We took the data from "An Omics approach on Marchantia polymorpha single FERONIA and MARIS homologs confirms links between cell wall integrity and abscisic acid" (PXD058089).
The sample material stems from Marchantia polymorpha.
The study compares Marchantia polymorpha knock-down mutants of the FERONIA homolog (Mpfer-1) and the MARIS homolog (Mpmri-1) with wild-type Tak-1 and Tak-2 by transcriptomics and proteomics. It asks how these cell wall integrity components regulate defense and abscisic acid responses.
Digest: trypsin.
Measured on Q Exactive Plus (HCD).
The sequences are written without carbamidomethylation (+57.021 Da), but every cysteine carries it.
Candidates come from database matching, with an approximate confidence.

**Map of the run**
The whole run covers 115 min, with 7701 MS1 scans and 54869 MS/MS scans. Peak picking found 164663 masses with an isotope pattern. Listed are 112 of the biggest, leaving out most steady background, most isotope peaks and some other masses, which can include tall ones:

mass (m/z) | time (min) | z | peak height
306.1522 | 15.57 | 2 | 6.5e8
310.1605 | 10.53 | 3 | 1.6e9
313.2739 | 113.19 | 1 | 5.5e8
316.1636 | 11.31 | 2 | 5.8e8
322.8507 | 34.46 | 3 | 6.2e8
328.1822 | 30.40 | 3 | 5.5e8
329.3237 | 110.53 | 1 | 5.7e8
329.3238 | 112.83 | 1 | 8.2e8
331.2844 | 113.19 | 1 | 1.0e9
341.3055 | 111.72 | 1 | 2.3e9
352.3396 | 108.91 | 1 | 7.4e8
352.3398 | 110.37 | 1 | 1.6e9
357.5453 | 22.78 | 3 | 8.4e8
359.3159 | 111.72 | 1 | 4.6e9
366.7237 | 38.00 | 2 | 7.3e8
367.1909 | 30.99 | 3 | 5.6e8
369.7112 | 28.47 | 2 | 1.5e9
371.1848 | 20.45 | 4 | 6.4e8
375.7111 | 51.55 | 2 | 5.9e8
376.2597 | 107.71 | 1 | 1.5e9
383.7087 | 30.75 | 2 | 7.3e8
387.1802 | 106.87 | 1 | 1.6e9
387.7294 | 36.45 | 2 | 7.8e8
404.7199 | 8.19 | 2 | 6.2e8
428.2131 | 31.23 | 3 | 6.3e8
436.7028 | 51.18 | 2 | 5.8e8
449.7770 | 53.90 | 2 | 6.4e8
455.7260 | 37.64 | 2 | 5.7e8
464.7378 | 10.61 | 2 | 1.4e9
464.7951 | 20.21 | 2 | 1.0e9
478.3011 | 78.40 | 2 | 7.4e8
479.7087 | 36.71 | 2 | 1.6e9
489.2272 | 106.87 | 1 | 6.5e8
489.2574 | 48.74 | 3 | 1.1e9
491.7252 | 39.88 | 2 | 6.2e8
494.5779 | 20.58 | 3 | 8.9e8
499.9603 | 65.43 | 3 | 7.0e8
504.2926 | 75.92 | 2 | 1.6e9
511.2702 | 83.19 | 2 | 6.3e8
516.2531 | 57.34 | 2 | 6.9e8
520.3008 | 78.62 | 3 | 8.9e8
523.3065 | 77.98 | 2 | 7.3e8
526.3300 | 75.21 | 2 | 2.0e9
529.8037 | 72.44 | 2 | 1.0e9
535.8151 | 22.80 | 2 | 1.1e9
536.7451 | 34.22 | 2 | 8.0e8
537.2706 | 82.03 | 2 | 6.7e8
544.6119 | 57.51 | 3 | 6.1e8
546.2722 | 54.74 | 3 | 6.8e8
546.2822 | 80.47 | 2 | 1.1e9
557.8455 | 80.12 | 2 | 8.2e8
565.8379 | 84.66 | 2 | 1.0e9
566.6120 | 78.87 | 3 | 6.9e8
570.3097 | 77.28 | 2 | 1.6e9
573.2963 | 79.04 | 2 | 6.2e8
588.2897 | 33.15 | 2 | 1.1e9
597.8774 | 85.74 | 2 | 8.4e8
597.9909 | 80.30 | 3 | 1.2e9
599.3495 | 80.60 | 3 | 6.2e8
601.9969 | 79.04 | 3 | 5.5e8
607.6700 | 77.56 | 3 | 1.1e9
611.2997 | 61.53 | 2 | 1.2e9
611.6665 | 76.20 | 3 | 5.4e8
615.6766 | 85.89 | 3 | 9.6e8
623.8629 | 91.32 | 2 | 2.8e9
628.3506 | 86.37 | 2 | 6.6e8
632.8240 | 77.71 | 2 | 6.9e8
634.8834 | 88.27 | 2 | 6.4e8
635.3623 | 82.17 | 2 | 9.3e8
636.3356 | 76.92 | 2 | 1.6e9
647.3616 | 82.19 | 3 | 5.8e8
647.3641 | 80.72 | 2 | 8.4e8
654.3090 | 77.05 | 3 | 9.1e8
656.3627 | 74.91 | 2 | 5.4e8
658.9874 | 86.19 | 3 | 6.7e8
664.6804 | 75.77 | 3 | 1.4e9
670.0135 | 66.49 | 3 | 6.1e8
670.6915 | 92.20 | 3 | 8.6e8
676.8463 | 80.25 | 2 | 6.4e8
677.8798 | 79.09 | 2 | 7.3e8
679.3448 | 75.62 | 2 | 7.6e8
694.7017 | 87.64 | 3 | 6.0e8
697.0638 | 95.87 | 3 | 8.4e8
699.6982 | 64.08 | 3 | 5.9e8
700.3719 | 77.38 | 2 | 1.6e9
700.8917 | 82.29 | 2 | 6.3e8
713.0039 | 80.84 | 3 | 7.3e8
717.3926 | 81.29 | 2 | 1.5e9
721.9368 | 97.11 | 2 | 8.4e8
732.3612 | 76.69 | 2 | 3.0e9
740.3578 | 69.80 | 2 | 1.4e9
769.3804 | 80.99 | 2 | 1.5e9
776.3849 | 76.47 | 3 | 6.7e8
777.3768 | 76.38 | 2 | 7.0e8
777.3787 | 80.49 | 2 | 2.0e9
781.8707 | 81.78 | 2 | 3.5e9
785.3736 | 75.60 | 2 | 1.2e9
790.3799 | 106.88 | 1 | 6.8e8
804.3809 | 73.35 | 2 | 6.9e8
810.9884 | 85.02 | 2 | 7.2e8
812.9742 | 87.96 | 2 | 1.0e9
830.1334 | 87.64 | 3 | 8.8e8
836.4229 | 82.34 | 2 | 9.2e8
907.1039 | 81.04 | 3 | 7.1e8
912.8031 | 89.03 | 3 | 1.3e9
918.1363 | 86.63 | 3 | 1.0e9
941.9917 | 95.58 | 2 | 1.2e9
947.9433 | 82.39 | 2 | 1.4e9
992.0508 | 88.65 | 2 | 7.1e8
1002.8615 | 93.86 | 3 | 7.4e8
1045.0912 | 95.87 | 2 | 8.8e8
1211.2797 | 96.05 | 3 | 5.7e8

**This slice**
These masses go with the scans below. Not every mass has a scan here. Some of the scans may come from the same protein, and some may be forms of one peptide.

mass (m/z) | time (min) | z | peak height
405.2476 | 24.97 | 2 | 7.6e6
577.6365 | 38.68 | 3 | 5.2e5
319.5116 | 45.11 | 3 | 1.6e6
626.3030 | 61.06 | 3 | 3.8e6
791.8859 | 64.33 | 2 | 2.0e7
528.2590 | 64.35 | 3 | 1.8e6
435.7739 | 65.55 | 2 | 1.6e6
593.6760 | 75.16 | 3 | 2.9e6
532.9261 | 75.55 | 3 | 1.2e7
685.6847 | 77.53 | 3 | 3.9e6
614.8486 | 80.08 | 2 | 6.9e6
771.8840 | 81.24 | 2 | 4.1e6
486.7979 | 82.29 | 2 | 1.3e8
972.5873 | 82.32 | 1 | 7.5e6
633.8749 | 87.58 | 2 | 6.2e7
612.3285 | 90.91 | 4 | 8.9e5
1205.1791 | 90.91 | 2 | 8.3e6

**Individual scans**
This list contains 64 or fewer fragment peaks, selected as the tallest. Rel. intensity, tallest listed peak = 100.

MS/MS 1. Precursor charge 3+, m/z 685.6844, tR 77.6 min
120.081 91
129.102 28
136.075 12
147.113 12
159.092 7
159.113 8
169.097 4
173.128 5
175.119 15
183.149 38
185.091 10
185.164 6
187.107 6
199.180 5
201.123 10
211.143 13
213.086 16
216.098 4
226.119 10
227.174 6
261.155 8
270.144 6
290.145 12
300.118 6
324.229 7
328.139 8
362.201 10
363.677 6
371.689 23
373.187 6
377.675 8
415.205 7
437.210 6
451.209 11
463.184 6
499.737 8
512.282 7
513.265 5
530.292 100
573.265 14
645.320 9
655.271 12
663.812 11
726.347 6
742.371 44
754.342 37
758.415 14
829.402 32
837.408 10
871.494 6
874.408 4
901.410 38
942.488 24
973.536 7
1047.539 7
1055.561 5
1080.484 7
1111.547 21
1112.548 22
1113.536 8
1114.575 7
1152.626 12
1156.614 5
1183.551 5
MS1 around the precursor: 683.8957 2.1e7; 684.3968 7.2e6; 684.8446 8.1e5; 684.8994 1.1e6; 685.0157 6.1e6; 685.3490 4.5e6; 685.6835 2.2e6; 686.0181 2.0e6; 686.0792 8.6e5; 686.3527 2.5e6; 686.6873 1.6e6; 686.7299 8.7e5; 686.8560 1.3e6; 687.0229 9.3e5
Plausible peptides: {"KYSEM(ox)VFPILSPDPATNK at M+2": 0.99}
Explained peaks:
120.081 91 F immonium
129.102 28 y1-H2O
136.075 12 Y immonium
147.113 12 y1
159.092 7 unknown
159.113 8 unknown
169.097 4 int. PA
173.128 5 int. LS-CO
175.119 15 unknown
183.149 38 int. PI-CO
185.091 10 int. SP
185.164 6 unknown
187.107 6 unknown
199.180 5 int. IL-CO
201.123 10 int. LS
211.143 13 int. PI
213.086 16 int. PD
216.098 4 int. TN
226.119 10 unknown
227.174 6 int. IL
261.155 8 y2
270.144 6 int. PAT
290.145 12 unknown
300.118 6 int. SPD
324.229 7 int. PIL
328.139 8 b5++
362.201 10 y3
363.677 6 unknown
371.689 23 y7++
373.187 6 unknown
377.675 8 b6++
415.205 7 y8++
437.210 6 unknown
451.209 11 b7++
463.184 6 int. SEM(ox)V
499.737 8 b8++
512.282 7 y5-H2O
513.265 5 y5-NH3
530.292 100 y5
573.265 14 unknown
645.320 9 y6
655.271 12 b5
663.812 11 unknown
726.347 6 a6
742.371 44 y7
754.342 37 b6
758.415 14 unknown
829.402 32 y8
837.408 10 b15-H2O++
871.494 6 unknown
874.408 4 unknown
901.410 38 b7
942.488 24 y9
973.536 7 unknown
1047.539 7 unknown
1055.561 5 unknown
1080.484 7 unknown
1111.547 21 b9
1112.548 22 b9 13C
1113.536 8 unknown
1114.575 7 unknown
1152.626 12 y11
1156.614 5 unknown
1183.551 5 unknown

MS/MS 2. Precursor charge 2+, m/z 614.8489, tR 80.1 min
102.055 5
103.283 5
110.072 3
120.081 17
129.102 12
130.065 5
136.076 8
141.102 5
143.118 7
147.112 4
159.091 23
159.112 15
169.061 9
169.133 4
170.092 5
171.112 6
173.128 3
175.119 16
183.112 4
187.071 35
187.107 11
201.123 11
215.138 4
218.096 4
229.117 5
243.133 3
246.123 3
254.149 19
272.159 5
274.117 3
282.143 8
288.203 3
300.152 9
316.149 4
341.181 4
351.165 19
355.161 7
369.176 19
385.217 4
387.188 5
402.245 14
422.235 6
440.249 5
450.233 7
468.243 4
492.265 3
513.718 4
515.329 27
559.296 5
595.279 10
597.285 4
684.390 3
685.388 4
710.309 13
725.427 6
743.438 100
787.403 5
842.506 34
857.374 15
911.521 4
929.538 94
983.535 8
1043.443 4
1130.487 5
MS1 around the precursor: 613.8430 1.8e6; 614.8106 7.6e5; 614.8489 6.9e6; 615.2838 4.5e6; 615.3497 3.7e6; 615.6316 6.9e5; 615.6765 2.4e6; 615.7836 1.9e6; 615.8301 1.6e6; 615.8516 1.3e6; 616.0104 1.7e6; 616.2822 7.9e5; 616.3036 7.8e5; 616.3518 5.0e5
Plausible peptides: {"EGISVEVINLR": 0.99}
Explained peaks:
102.055 5 a1
103.283 5 unknown
110.072 3 unknown
120.081 17 unknown
129.102 12 unknown
130.065 5 unknown
136.076 8 unknown
141.102 5 unknown
143.118 7 int. GI-CO
147.112 4 unknown
159.091 23 unknown
159.112 15 unknown
169.061 9 b2-H2O
169.133 4 unknown
170.092 5 unknown
171.112 6 int. GI
173.128 3 int. IS-CO
175.119 16 y1
183.112 4 int. IS-H2O
187.071 35 b2
187.107 11 unknown
201.123 11 int. IS
215.138 4 unknown
218.096 4 unknown
229.117 5 int. VE
243.133 3 unknown
246.123 3 unknown
254.149 19 unknown
272.159 5 a3
274.117 3 unknown
282.143 8 b3-H2O
288.203 3 y2
300.152 9 b3
316.149 4 int. SVE
341.181 4 unknown
351.165 19 unknown
355.161 7 unknown
369.176 19 b4-H2O
385.217 4 y3-NH3
387.188 5 b4
402.245 14 y3
422.235 6 unknown
440.249 5 unknown
450.233 7 unknown
468.243 4 b5-H2O
492.265 3 unknown
513.718 4 unknown
515.329 27 y4
559.296 5 unknown
595.279 10 unknown
597.285 4 b6-H2O
684.390 3 unknown
685.388 4 unknown
710.309 13 unknown
725.427 6 y6-H2O
743.438 100 y6
787.403 5 unknown
842.506 34 y7
857.374 15 unknown
911.521 4 y8-H2O
929.538 94 y8
983.535 8 unknown
1043.443 4 unknown
1130.487 5 unknown
Probably mixed in: VSWFDGSFER, 2+, precursor 615.28. Ions: 187.107 = b2 | 595.279 = y5 | 710.309 = y6 | 857.374 = y7 | 1130.487 = y9

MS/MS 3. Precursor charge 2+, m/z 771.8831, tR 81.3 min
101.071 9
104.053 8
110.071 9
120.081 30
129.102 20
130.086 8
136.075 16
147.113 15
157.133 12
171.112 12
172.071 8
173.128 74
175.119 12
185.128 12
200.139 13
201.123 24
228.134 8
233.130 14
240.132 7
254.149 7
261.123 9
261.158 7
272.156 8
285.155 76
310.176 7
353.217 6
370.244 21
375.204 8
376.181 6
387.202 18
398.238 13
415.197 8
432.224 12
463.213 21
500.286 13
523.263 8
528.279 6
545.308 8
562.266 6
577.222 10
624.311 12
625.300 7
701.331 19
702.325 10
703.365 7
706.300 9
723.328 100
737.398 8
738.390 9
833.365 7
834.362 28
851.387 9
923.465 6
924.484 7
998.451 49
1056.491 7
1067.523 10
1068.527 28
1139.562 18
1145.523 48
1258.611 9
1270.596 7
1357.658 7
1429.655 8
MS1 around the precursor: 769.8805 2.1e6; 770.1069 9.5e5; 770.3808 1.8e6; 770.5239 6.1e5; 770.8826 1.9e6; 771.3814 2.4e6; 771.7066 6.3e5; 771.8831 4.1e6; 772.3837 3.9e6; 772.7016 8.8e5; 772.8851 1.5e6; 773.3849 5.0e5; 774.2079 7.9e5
Plausible peptides: {"IGNLFFQPYSNDK": 0.99}
Explained peaks:
101.071 9 Q immonium
104.053 8 unknown
110.071 9 unknown
120.081 30 F immonium
129.102 20 y1-H2O
130.086 8 y1-NH3
136.075 16 Y immonium
147.113 15 y1
157.133 12 unknown
171.112 12 b2
172.071 8 int. GN
173.128 74 unknown
175.119 12 unknown
185.128 12 unknown
200.139 13 int. NL-CO
201.123 24 unknown
228.134 8 int. NL
233.130 14 int. PY-CO
240.132 7 unknown
254.149 7 unknown
261.123 9 int. PY
261.158 7 int. LF
272.156 8 unknown
285.155 76 b3
310.176 7 unknown
353.217 6 unknown
370.244 21 a4
375.204 8 int. NLF
376.181 6 y3
387.202 18 unknown
398.238 13 b4
415.197 8 unknown
432.224 12 int. GNLF
463.213 21 y4
500.286 13 unknown
523.263 8 unknown
528.279 6 b5-NH3
545.308 8 b5
562.266 6 unknown
577.222 10 int. PYSND
624.311 12 unknown
625.300 7 unknown
701.331 19 unknown
702.325 10 unknown
703.365 7 unknown
706.300 9 y6-NH3
723.328 100 y6
737.398 8 unknown
738.390 9 unknown
833.365 7 unknown
834.362 28 y7-NH3
851.387 9 y7
923.465 6 unknown
924.484 7 unknown
998.451 49 y8
1056.491 7 unknown
1067.523 10 unknown
1068.527 28 unknown
1139.562 18 unknown
1145.523 48 y9
1258.611 9 y10
1270.596 7 unknown
1357.658 7 unknown
1429.655 8 unknown

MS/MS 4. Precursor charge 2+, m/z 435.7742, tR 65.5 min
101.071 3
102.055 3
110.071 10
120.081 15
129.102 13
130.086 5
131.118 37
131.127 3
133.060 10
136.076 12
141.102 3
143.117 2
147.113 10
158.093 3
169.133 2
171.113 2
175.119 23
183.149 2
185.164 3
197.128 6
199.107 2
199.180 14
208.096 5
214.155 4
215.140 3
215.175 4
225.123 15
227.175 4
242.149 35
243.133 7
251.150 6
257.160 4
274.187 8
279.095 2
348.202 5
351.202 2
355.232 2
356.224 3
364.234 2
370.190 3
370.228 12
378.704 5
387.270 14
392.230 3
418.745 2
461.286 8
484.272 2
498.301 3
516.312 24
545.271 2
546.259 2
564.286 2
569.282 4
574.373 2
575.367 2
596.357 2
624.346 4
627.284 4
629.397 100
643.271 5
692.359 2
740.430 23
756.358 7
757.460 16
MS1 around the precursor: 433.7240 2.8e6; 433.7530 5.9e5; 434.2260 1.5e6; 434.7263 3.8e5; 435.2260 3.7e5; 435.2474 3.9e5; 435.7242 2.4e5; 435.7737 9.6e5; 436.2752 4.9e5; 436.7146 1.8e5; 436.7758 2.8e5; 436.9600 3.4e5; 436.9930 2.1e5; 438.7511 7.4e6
Plausible peptides: {"LQLEIVR": 0.99}
Explained peaks:
101.071 3 Q immonium
102.055 3 E immonium
110.071 10 unknown
120.081 15 unknown
129.102 13 unknown
130.086 5 unknown
131.118 37 unknown
131.127 3 unknown
133.060 10 unknown
136.076 12 unknown
141.102 3 unknown
143.117 2 unknown
147.113 10 unknown
158.093 3 y1-NH3
169.133 2 unknown
171.113 2 unknown
175.119 23 y1
183.149 2 unknown
185.164 3 unknown
197.128 6 unknown
199.107 2 unknown
199.180 14 unknown
208.096 5 unknown
214.155 4 a2
215.140 3 int. LE-CO
215.175 4 unknown
225.123 15 b2-NH3
227.175 4 unknown
242.149 35 b2
243.133 7 int. LE
251.150 6 unknown
257.160 4 y2-NH3
274.187 8 y2
279.095 2 unknown
348.202 5 unknown
351.202 2 unknown
355.232 2 b3
356.224 3 unknown
364.234 2 unknown
370.190 3 unknown
370.228 12 y6-H2O++
378.704 5 unknown
387.270 14 y3
392.230 3 unknown
418.745 2 unknown
461.286 8 unknown
484.272 2 b4
498.301 3 y4-H2O
516.312 24 y4
545.271 2 unknown
546.259 2 unknown
564.286 2 unknown
569.282 4 unknown
574.373 2 unknown
575.367 2 unknown
596.357 2 unknown
624.346 4 unknown
627.284 4 unknown
629.397 100 y5
643.271 5 unknown
692.359 2 unknown
740.430 23 y6-NH3
756.358 7 unknown
757.460 16 y6

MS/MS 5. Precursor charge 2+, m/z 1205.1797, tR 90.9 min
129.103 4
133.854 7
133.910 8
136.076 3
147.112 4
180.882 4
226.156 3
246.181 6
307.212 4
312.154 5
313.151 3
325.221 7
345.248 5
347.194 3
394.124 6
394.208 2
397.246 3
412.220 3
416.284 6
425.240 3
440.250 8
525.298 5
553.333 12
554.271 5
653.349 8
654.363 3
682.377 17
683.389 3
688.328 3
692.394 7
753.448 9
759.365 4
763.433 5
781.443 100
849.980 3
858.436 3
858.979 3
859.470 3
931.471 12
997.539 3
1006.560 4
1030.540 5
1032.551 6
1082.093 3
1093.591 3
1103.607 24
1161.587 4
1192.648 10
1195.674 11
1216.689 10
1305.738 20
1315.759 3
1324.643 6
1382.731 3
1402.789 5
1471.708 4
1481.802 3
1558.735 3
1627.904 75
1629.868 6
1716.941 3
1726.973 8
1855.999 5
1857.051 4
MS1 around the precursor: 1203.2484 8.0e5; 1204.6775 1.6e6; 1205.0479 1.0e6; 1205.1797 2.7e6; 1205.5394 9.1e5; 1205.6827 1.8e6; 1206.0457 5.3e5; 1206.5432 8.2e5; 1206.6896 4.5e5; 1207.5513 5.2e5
Plausible peptides: {"KPVDIEVPQSVLPNTVFEAVVK at M+1": 0.95}
Explained peaks:
129.103 4 y1-H2O
133.854 7 unknown
133.910 8 unknown
136.076 3 unknown
147.112 4 y1
180.882 4 unknown
226.156 3 b2
246.181 6 y2
307.212 4 b3-H2O
312.154 5 int. PVD
313.151 3 int. PQS
325.221 7 b3
345.248 5 y3
347.194 3 unknown
394.124 6 unknown
394.208 2 unknown
397.246 3 int. SVLP
412.220 3 int. VPQS
416.284 6 y4
425.240 3 int. PVDI
440.250 8 b4
525.298 5 int. PQSVL
553.333 12 b5
554.271 5 unknown
653.349 8 int. PVDIEV
654.363 3 unknown
682.377 17 b6
683.389 3 unknown
688.328 3 int. PNTVFE
692.394 7 y6
753.448 9 a7
759.365 4 unknown
763.433 5 b7-H2O
781.443 100 b7
849.980 3 b16-H2O++
858.436 3 unknown
858.979 3 b16++
859.470 3 unknown
931.471 12 unknown
997.539 3 unknown
1006.560 4 b9
1030.540 5 unknown
1032.551 6 b19++
1082.093 3 b20++
1093.591 3 b10
1103.607 24 y10
1161.587 4 unknown
1192.648 10 b11
1195.674 11 parent-H2O++
1216.689 10 y11
1305.738 20 b12
1315.759 3 y12
1324.643 6 unknown
1382.731 3 unknown
1402.789 5 b13
1471.708 4 unknown
1481.802 3 unknown
1558.735 3 unknown
1627.904 75 y15
1629.868 6 unknown
1716.941 3 b16
1726.973 8 y16
1855.999 5 y17
1857.051 4 unknown

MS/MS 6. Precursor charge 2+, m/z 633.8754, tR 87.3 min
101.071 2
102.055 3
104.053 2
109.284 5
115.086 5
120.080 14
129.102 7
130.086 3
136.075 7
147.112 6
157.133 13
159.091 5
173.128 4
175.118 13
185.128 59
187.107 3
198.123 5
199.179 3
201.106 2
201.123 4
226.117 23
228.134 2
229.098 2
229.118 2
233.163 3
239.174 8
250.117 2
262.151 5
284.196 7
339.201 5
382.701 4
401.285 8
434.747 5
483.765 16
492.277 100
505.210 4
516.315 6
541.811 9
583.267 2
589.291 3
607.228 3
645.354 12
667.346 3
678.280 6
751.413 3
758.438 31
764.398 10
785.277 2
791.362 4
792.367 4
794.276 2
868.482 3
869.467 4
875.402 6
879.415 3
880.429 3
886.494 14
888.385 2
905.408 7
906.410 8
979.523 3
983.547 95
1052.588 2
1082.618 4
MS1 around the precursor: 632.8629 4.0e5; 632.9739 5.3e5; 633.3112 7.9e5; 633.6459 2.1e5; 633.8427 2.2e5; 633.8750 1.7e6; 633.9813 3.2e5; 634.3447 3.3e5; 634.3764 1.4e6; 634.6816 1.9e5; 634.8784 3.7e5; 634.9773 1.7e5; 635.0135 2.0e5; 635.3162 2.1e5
Plausible peptides: {"LAVPQLEDIIR": 0.99}
Explained peaks:
101.071 2 Q immonium
102.055 3 E immonium
104.053 2 unknown
109.284 5 unknown
115.086 5 unknown
120.080 14 unknown
129.102 7 unknown
130.086 3 unknown
136.075 7 unknown
147.112 6 unknown
157.133 13 a2
159.091 5 unknown
173.128 4 unknown
175.118 13 y1
185.128 59 b2
187.107 3 unknown
198.123 5 int. PQ-CO
199.179 3 unknown
201.106 2 unknown
201.123 4 int. DI-CO
226.117 23 int. PQ
228.134 2 unknown
229.098 2 unknown
229.118 2 int. DI
233.163 3 unknown
239.174 8 unknown
250.117 2 unknown
262.151 5 unknown
284.196 7 b3
339.201 5 int. PQL
382.701 4 unknown
401.285 8 y3
434.747 5 y7-H2O++
483.765 16 y8-NH3++
492.277 100 y8++
505.210 4 unknown
516.315 6 y4
541.811 9 y9++
583.267 2 int. PQLED
589.291 3 unknown
607.228 3 unknown
645.354 12 y5
667.346 3 unknown
678.280 6 unknown
751.413 3 unknown
758.438 31 y6
764.398 10 unknown
785.277 2 unknown
791.362 4 unknown
792.367 4 unknown
794.276 2 unknown
868.482 3 y7-H2O
869.467 4 y7-NH3
875.402 6 unknown
879.415 3 unknown
880.429 3 unknown
886.494 14 y7
888.385 2 unknown
905.408 7 unknown
906.410 8 unknown
979.523 3 unknown
983.547 95 y8
1052.588 2 unknown
1082.618 4 y9

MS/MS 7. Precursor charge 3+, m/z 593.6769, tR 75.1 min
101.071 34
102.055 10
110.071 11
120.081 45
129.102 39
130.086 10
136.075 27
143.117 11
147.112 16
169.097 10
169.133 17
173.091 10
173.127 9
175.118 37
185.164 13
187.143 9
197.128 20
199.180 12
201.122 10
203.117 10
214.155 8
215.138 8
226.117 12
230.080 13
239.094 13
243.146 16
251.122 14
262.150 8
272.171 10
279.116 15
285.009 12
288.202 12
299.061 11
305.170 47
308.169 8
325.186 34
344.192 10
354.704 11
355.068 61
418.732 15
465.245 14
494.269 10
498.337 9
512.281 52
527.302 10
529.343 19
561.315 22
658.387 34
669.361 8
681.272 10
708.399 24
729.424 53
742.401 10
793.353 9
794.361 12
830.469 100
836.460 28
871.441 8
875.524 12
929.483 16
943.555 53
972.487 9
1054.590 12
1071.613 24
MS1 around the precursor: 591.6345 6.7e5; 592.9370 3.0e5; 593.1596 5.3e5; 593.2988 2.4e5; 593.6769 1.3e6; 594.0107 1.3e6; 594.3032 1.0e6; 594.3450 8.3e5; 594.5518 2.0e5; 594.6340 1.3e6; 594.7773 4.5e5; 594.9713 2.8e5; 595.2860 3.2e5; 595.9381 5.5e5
Plausible peptides: {"NKTPAPVQITAEQILR": 0.99}
Explained peaks:
101.071 34 Q immonium
102.055 10 E immonium
110.071 11 unknown
120.081 45 unknown
129.102 39 unknown
130.086 10 unknown
136.075 27 unknown
143.117 11 unknown
147.112 16 unknown
169.097 10 int. PA
169.133 17 int. PV-CO
173.091 10 int. TA
173.127 9 unknown
175.118 37 y1
185.164 13 unknown
187.143 9 int. IT-CO
197.128 20 int. PV
199.180 12 unknown
201.122 10 unknown
203.117 10 unknown
214.155 8 unknown
215.138 8 int. IT
226.117 12 b2-NH3
230.080 13 unknown
239.094 13 unknown
243.146 16 b2
251.122 14 unknown
262.150 8 unknown
272.171 10 unknown
279.116 15 unknown
285.009 12 unknown
288.202 12 y2
299.061 11 unknown
305.170 47 b6++
308.169 8 unknown
325.186 34 int. PVQ
344.192 10 b3
354.704 11 b7++
355.068 61 unknown
418.732 15 b8++
465.245 14 unknown
494.269 10 b5-H2O
498.337 9 unknown
512.281 52 b5
527.302 10 y9-H2O++
529.343 19 y4
561.315 22 b11++
658.387 34 y5
669.361 8 unknown
681.272 10 unknown
708.399 24 b7
729.424 53 y6
742.401 10 unknown
793.353 9 unknown
794.361 12 unknown
830.469 100 y7
836.460 28 b8
871.441 8 unknown
875.524 12 unknown
929.483 16 unknown
943.555 53 y8
972.487 9 unknown
1054.590 12 y9-NH3
1071.613 24 y9

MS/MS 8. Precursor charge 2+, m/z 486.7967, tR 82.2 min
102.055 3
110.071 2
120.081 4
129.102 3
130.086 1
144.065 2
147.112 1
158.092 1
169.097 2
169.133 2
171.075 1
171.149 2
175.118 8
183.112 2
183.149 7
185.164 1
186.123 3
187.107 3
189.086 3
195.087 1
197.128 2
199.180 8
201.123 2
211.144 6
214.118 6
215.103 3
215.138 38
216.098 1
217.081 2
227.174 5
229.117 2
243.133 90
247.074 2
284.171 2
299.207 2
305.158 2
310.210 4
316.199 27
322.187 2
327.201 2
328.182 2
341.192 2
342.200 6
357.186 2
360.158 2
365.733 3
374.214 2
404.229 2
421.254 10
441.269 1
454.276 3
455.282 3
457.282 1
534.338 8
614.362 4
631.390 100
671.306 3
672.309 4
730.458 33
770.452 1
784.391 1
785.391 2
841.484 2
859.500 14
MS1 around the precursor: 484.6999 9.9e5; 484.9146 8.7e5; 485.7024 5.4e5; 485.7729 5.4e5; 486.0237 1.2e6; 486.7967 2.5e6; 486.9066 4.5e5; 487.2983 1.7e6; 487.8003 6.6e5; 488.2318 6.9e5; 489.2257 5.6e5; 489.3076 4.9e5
Plausible peptides: {"IEVPIVFR": 0.99}
Explained peaks:
102.055 3 E immonium
110.071 2 unknown
120.081 4 F immonium
129.102 3 unknown
130.086 1 unknown
144.065 2 unknown
147.112 1 unknown
158.092 1 y1-NH3
169.097 2 unknown
169.133 2 int. VP-CO
171.075 1 unknown
171.149 2 unknown
175.118 8 y1
183.112 2 unknown
183.149 7 int. PI-CO
185.164 1 unknown
186.123 3 unknown
187.107 3 unknown
189.086 3 unknown
195.087 1 unknown
197.128 2 int. VP
199.180 8 unknown
201.123 2 int. EV-CO
211.144 6 int. PI
214.118 6 unknown
215.103 3 unknown
215.138 38 a2
216.098 1 unknown
217.081 2 unknown
227.174 5 unknown
229.117 2 int. EV
243.133 90 b2
247.074 2 unknown
284.171 2 unknown
299.207 2 unknown
305.158 2 y2-NH3
310.210 4 int. VPI
316.199 27 y5++
322.187 2 y2
327.201 2 unknown
328.182 2 unknown
341.192 2 unknown
342.200 6 b3
357.186 2 unknown
360.158 2 unknown
365.733 3 y6++
374.214 2 unknown
404.229 2 y3-NH3
421.254 10 y3
441.269 1 unknown
454.276 3 unknown
455.282 3 unknown
457.282 1 int. PIVF
534.338 8 y4
614.362 4 y5-NH3
631.390 100 y5
671.306 3 unknown
672.309 4 unknown
730.458 33 y6
770.452 1 unknown
784.391 1 unknown
785.391 2 unknown
841.484 2 y7-H2O
859.500 14 y7

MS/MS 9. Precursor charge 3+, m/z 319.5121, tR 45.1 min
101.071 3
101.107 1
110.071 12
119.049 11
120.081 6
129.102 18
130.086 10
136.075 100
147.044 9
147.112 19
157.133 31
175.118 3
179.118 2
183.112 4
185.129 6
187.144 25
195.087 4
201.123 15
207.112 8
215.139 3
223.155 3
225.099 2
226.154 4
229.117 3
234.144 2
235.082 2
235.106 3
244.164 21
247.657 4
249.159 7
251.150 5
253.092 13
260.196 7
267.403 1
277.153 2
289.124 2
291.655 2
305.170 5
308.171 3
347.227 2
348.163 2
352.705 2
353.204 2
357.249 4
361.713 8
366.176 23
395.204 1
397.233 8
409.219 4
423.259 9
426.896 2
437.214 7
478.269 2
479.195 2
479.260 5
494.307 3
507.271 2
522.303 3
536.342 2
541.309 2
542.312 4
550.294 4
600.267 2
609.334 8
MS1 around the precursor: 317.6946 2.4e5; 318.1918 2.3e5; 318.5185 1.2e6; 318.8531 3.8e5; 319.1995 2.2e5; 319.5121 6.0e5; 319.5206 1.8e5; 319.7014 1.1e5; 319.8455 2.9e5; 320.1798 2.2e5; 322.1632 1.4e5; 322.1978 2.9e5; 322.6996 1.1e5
Plausible peptides: {"YALDHIPK": 0.99}
Explained peaks:
101.071 3 unknown
101.107 1 K immonium
110.071 12 H immonium
119.049 11 unknown
120.081 6 unknown
129.102 18 y1-H2O
130.086 10 y1-NH3
136.075 100 Y immonium
147.044 9 unknown
147.112 19 y1
157.133 31 int. AL-CO
175.118 3 unknown
179.118 2 unknown
183.112 4 unknown
185.129 6 int. AL
187.144 25 unknown
195.087 4 unknown
201.123 15 int. LD-CO
207.112 8 a2
215.139 3 unknown
223.155 3 int. HI-CO
225.099 2 int. DH-CO
226.154 4 y2-H2O
229.117 3 int. LD
234.144 2 unknown
235.082 2 unknown
235.106 3 b2
244.164 21 y2
247.657 4 y4++
249.159 7 unknown
251.150 5 int. HI
253.092 13 int. DH
260.196 7 unknown
267.403 1 unknown
277.153 2 unknown
289.124 2 unknown
291.655 2 unknown
305.170 5 y5++
308.171 3 unknown
347.227 2 unknown
348.163 2 unknown
352.705 2 y6-H2O++
353.204 2 unknown
357.249 4 y3
361.713 8 y6++
366.176 23 int. LDH
395.204 1 unknown
397.233 8 y7++
409.219 4 unknown
423.259 9 unknown
426.896 2 unknown
437.214 7 int. ALDH
478.269 2 unknown
479.195 2 unknown
479.260 5 int. LDHI
494.307 3 y4
507.271 2 unknown
522.303 3 unknown
536.342 2 unknown
541.309 2 unknown
542.312 4 unknown
550.294 4 unknown
600.267 2 unknown
609.334 8 y5

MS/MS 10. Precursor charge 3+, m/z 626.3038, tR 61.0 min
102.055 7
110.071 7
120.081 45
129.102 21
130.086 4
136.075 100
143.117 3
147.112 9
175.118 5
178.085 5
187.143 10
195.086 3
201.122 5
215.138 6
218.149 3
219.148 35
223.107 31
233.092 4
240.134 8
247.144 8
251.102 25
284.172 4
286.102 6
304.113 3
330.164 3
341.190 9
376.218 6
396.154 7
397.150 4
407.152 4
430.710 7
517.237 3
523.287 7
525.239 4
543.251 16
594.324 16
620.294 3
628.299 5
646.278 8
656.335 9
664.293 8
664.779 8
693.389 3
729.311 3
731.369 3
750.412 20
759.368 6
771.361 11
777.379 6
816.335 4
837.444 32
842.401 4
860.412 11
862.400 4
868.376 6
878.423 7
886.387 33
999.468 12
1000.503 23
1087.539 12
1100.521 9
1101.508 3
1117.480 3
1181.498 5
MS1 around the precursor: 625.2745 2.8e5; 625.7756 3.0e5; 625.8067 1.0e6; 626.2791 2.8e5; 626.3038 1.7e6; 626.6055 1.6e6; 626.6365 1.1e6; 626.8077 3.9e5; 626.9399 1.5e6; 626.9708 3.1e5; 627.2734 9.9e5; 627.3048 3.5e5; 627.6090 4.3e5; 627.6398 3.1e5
Plausible peptides: {"EKGGYEITIDDISDGHK": 0.99}
Explained peaks:
102.055 7 a1
110.071 7 H immonium
120.081 45 unknown
129.102 21 y1-H2O
130.086 4 y1-NH3
136.075 100 Y immonium
143.117 3 unknown
147.112 9 y1
175.118 5 unknown
178.085 5 b4-NH3++
187.143 10 int. IT-CO
195.086 3 int. GH
201.122 5 int. IS
215.138 6 int. IT
218.149 3 unknown
219.148 35 unknown
223.107 31 unknown
233.092 4 unknown
240.134 8 b2-H2O
247.144 8 unknown
251.102 25 unknown
284.172 4 y2
286.102 6 unknown
304.113 3 unknown
330.164 3 int. TID
341.190 9 y3
376.218 6 unknown
396.154 7 unknown
397.150 4 unknown
407.152 4 int. GGYE
430.710 7 b8-H2O++
517.237 3 b5-H2O
523.287 7 unknown
525.239 4 y5-H2O
543.251 16 y5
594.324 16 unknown
620.294 3 parent-H2O+++
628.299 5 unknown
646.278 8 b6-H2O
656.335 9 y6
664.293 8 b6
664.779 8 unknown
693.389 3 unknown
729.311 3 unknown
731.369 3 unknown
750.412 20 unknown
759.368 6 b7-H2O
771.361 11 y7
777.379 6 b7
816.335 4 unknown
837.444 32 unknown
842.401 4 unknown
860.412 11 b8-H2O
862.400 4 unknown
868.376 6 y8-H2O
878.423 7 b8
886.387 33 y8
999.468 12 y9
1000.503 23 unknown
1087.539 12 unknown
1100.521 9 y10
1101.508 3 unknown
1117.480 3 unknown
1181.498 5 unknown

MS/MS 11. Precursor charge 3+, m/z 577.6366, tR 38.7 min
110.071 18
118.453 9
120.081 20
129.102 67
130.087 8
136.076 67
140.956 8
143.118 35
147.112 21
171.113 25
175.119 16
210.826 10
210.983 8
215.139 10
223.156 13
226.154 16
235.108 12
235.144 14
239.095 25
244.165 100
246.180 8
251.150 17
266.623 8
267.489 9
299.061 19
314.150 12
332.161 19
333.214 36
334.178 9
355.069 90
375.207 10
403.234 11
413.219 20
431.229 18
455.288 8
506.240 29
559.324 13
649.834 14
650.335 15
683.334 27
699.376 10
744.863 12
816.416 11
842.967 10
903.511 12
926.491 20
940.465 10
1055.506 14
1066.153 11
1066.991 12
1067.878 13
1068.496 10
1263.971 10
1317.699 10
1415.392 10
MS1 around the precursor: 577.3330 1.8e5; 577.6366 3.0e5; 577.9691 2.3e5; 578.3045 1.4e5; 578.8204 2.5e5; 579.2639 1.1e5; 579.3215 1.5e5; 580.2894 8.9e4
Plausible peptides: {"VAYVDEKPGLGDKDPK": 0.90}
Explained peaks:
110.071 18 unknown
118.453 9 unknown
120.081 20 unknown
129.102 67 y1-H2O
130.087 8 y1-NH3
136.076 67 Y immonium
140.956 8 unknown
143.118 35 a2
147.112 21 y1
171.113 25 b2
175.119 16 unknown
210.826 10 unknown
210.983 8 unknown
215.139 10 unknown
223.156 13 unknown
226.154 16 y2-H2O
235.108 12 unknown
235.144 14 y4-H2O++
239.095 25 unknown
244.165 100 y2
246.180 8 unknown
251.150 17 unknown
266.623 8 unknown
267.489 9 unknown
299.061 19 unknown
314.150 12 unknown
332.161 19 unknown
333.214 36 unknown
334.178 9 b3
355.069 90 unknown
375.207 10 unknown
403.234 11 unknown
413.219 20 unknown
431.229 18 unknown
455.288 8 unknown
506.240 29 unknown
559.324 13 unknown
649.834 14 y12++
650.335 15 y12++ 13C
683.334 27 unknown
699.376 10 y13++
744.863 12 unknown
816.416 11 y15++
842.967 10 unknown
903.511 12 unknown
926.491 20 y9
940.465 10 unknown
1055.506 14 unknown
1066.153 11 unknown
1066.991 12 unknown
1067.878 13 unknown
1068.496 10 unknown
1263.971 10 unknown
1317.699 10 unknown
1415.392 10 unknown

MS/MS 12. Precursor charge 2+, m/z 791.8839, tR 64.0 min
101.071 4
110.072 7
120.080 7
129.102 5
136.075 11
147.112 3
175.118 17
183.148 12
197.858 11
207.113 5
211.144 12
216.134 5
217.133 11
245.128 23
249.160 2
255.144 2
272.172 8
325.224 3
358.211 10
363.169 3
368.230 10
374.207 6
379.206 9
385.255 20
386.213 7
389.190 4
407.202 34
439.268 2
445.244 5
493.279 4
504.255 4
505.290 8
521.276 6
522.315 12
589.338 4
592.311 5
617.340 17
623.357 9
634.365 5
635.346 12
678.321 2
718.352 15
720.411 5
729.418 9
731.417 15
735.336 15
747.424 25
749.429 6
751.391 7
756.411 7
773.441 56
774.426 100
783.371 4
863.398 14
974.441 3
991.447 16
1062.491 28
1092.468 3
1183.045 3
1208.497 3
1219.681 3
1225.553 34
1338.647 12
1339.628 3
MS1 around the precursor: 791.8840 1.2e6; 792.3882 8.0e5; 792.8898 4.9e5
Plausible peptides: {"FPIYAQQGYENPR": 0.99}
Explained peaks:
101.071 4 Q immonium
110.072 7 unknown
120.080 7 F immonium
129.102 5 unknown
136.075 11 Y immonium
147.112 3 unknown
175.118 17 y1
183.148 12 unknown
197.858 11 unknown
207.113 5 unknown
211.144 12 unknown
216.134 5 unknown
217.133 11 a2
245.128 23 b2
249.160 2 unknown
255.144 2 y2-NH3
272.172 8 y2
325.224 3 unknown
358.211 10 b3
363.169 3 unknown
368.230 10 unknown
374.207 6 int. PIY
379.206 9 unknown
385.255 20 unknown
386.213 7 y3
389.190 4 unknown
407.202 34 unknown
439.268 2 unknown
445.244 5 int. PIYA
493.279 4 a4
504.255 4 unknown
505.290 8 unknown
521.276 6 b4
522.315 12 unknown
589.338 4 unknown
592.311 5 b5
617.340 17 unknown
623.357 9 unknown
634.365 5 unknown
635.346 12 unknown
678.321 2 y5
718.352 15 y12++
720.411 5 unknown
729.418 9 unknown
731.417 15 unknown
735.336 15 y6
747.424 25 unknown
749.429 6 unknown
751.391 7 unknown
756.411 7 unknown
773.441 56 unknown
774.426 100 unknown
783.371 4 parent-NH3++
863.398 14 y7
974.441 3 unknown
991.447 16 y8
1062.491 28 y9
1092.468 3 unknown
1183.045 3 unknown
1208.497 3 unknown
1219.681 3 unknown
1225.553 34 y10
1338.647 12 y11
1339.628 3 unknown

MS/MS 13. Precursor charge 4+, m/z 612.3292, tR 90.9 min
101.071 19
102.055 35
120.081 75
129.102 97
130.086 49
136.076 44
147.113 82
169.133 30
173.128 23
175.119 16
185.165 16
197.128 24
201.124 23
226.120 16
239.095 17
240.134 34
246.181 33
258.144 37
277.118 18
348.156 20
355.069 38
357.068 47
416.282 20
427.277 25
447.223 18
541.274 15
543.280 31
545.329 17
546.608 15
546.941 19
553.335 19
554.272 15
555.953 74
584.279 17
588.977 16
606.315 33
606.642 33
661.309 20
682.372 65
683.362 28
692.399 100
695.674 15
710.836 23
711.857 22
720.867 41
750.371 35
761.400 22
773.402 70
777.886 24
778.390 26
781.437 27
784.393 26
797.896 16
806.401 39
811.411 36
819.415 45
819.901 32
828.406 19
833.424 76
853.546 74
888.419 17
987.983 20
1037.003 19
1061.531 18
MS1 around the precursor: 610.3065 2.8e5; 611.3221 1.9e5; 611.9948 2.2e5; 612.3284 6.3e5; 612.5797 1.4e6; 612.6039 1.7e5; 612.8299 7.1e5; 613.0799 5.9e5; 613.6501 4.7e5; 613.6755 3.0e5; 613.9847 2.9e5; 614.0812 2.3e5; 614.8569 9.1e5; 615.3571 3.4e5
Plausible peptides: unidentified

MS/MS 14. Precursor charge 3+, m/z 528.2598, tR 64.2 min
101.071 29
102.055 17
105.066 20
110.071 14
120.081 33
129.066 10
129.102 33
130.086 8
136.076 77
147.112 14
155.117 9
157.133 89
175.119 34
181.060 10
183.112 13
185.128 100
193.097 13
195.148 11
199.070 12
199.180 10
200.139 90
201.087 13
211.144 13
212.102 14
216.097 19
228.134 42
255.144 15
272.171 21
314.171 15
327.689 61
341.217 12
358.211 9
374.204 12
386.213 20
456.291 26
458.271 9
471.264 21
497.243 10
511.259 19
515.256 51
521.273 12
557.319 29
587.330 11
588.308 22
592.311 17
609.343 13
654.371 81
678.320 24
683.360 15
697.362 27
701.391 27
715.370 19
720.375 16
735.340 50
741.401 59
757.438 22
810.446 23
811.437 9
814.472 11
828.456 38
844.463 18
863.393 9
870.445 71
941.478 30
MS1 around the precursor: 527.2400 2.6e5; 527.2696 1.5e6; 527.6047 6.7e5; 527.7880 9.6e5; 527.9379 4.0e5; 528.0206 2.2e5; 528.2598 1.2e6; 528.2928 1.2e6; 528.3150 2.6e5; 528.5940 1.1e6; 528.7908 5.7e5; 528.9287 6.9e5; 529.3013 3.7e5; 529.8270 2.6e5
Same neutral mass as scan 12, in a different charge state and at about the same time. Recurring here: that scan's b4, b5, y1, y2, y3, y5, y6 and y7.
Plausible peptides: {"FPIYAQQGYENPR": 0.99}
Explained peaks:
101.071 29 Q immonium
102.055 17 E immonium
105.066 20 unknown
110.071 14 unknown
120.081 33 F immonium
129.066 10 unknown
129.102 33 unknown
130.086 8 unknown
136.076 77 Y immonium
147.112 14 unknown
155.117 9 unknown
157.133 89 unknown
175.119 34 y1
181.060 10 unknown
183.112 13 unknown
185.128 100 unknown
193.097 13 unknown
195.148 11 unknown
199.070 12 unknown
199.180 10 unknown
200.139 90 unknown
201.087 13 unknown
211.144 13 unknown
212.102 14 unknown
216.097 19 unknown
228.134 42 unknown
255.144 15 y2-NH3
272.171 21 y2
314.171 15 unknown
327.689 61 unknown
341.217 12 unknown
358.211 9 b3
374.204 12 int. PIY
386.213 20 y3
456.291 26 unknown
458.271 9 unknown
471.264 21 unknown
497.243 10 y4-H2O
511.259 19 unknown
515.256 51 y4
521.273 12 b4
557.319 29 unknown
587.330 11 unknown
588.308 22 unknown
592.311 17 b5
609.343 13 unknown
654.371 81 unknown
678.320 24 y5
683.360 15 unknown
697.362 27 unknown
701.391 27 unknown
715.370 19 unknown
720.375 16 b6
735.340 50 y6
741.401 59 unknown
757.438 22 unknown
810.446 23 unknown
811.437 9 unknown
814.472 11 unknown
828.456 38 unknown
844.463 18 unknown
863.393 9 y7
870.445 71 unknown
941.478 30 unknown

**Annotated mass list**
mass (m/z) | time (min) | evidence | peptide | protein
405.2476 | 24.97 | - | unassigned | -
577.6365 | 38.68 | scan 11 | VAYVDEKPGLGDKDPK | 1,3-beta-glucan synthase (A0A2R6X7M5)
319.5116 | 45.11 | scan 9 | YALDHIPK | Crooked neck protein (A0AAF6BQ02)
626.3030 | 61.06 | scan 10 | EKGGYEITIDDISDGHK | petA
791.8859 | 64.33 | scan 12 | FPIYAQQGYENPR | petA
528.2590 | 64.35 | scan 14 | FPIYAQQGYENPR | petA
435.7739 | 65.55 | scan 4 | LQLEIVR | 1,3-beta-glucan synthase (A0A2R6X7M5)
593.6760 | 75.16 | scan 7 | NKTPAPVQITAEQILR | Crooked neck protein (A0AAF6BQ02)
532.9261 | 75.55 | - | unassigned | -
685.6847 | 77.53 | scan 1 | KYSEM(ox)VFPILSPDPATNK at M+2 | petA
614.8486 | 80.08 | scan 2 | EGISVEVINLR | Pyruvate dehydrogenase E1 component subunit beta (A0A176WNQ3)
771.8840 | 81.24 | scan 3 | IGNLFFQPYSNDK | petA
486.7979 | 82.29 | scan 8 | IEVPIVFR | Pyruvate dehydrogenase E1 component subunit beta (A0A176WNQ3)
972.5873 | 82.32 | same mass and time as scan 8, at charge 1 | IEVPIVFR | Pyruvate dehydrogenase E1 component subunit beta (A0A176WNQ3)
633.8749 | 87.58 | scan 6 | LAVPQLEDIIR | Pyruvate dehydrogenase E1 component subunit beta (A0A176WNQ3)
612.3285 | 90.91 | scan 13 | unassigned | -
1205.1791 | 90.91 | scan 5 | KPVDIEVPQSVLPNTVFEAVVK at M+1 | petA

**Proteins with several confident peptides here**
- Scans 1, 3, 5, 10, 12 and 14: 5 peptides of Cytochrome f (petA, P06246). These scans cover residues 36-48, 64-85, 132-144, 157-174 and 221-237 of its 320 residues.
- Scans 2, 6 and 8: 3 peptides of Pyruvate dehydrogenase E1 component subunit beta (AXG93_2528s1540, A0A176WNQ3). These scans cover residues 174-181, 295-305 and 376-386 of its 402 residues.
- Scans 4 and 11: 2 peptides of 1,3-beta-glucan synthase (MARPO_0031s0080, A0A2R6X7M5). These scans cover residues 119-125 and 1147-1162 of its 1821 residues.
- Scans 7 and 9: 2 peptides of Crooked neck protein (Mp_6g08750, A0AAF6BQ02). These scans cover residues 30-45 and 286-293 of its 710 residues.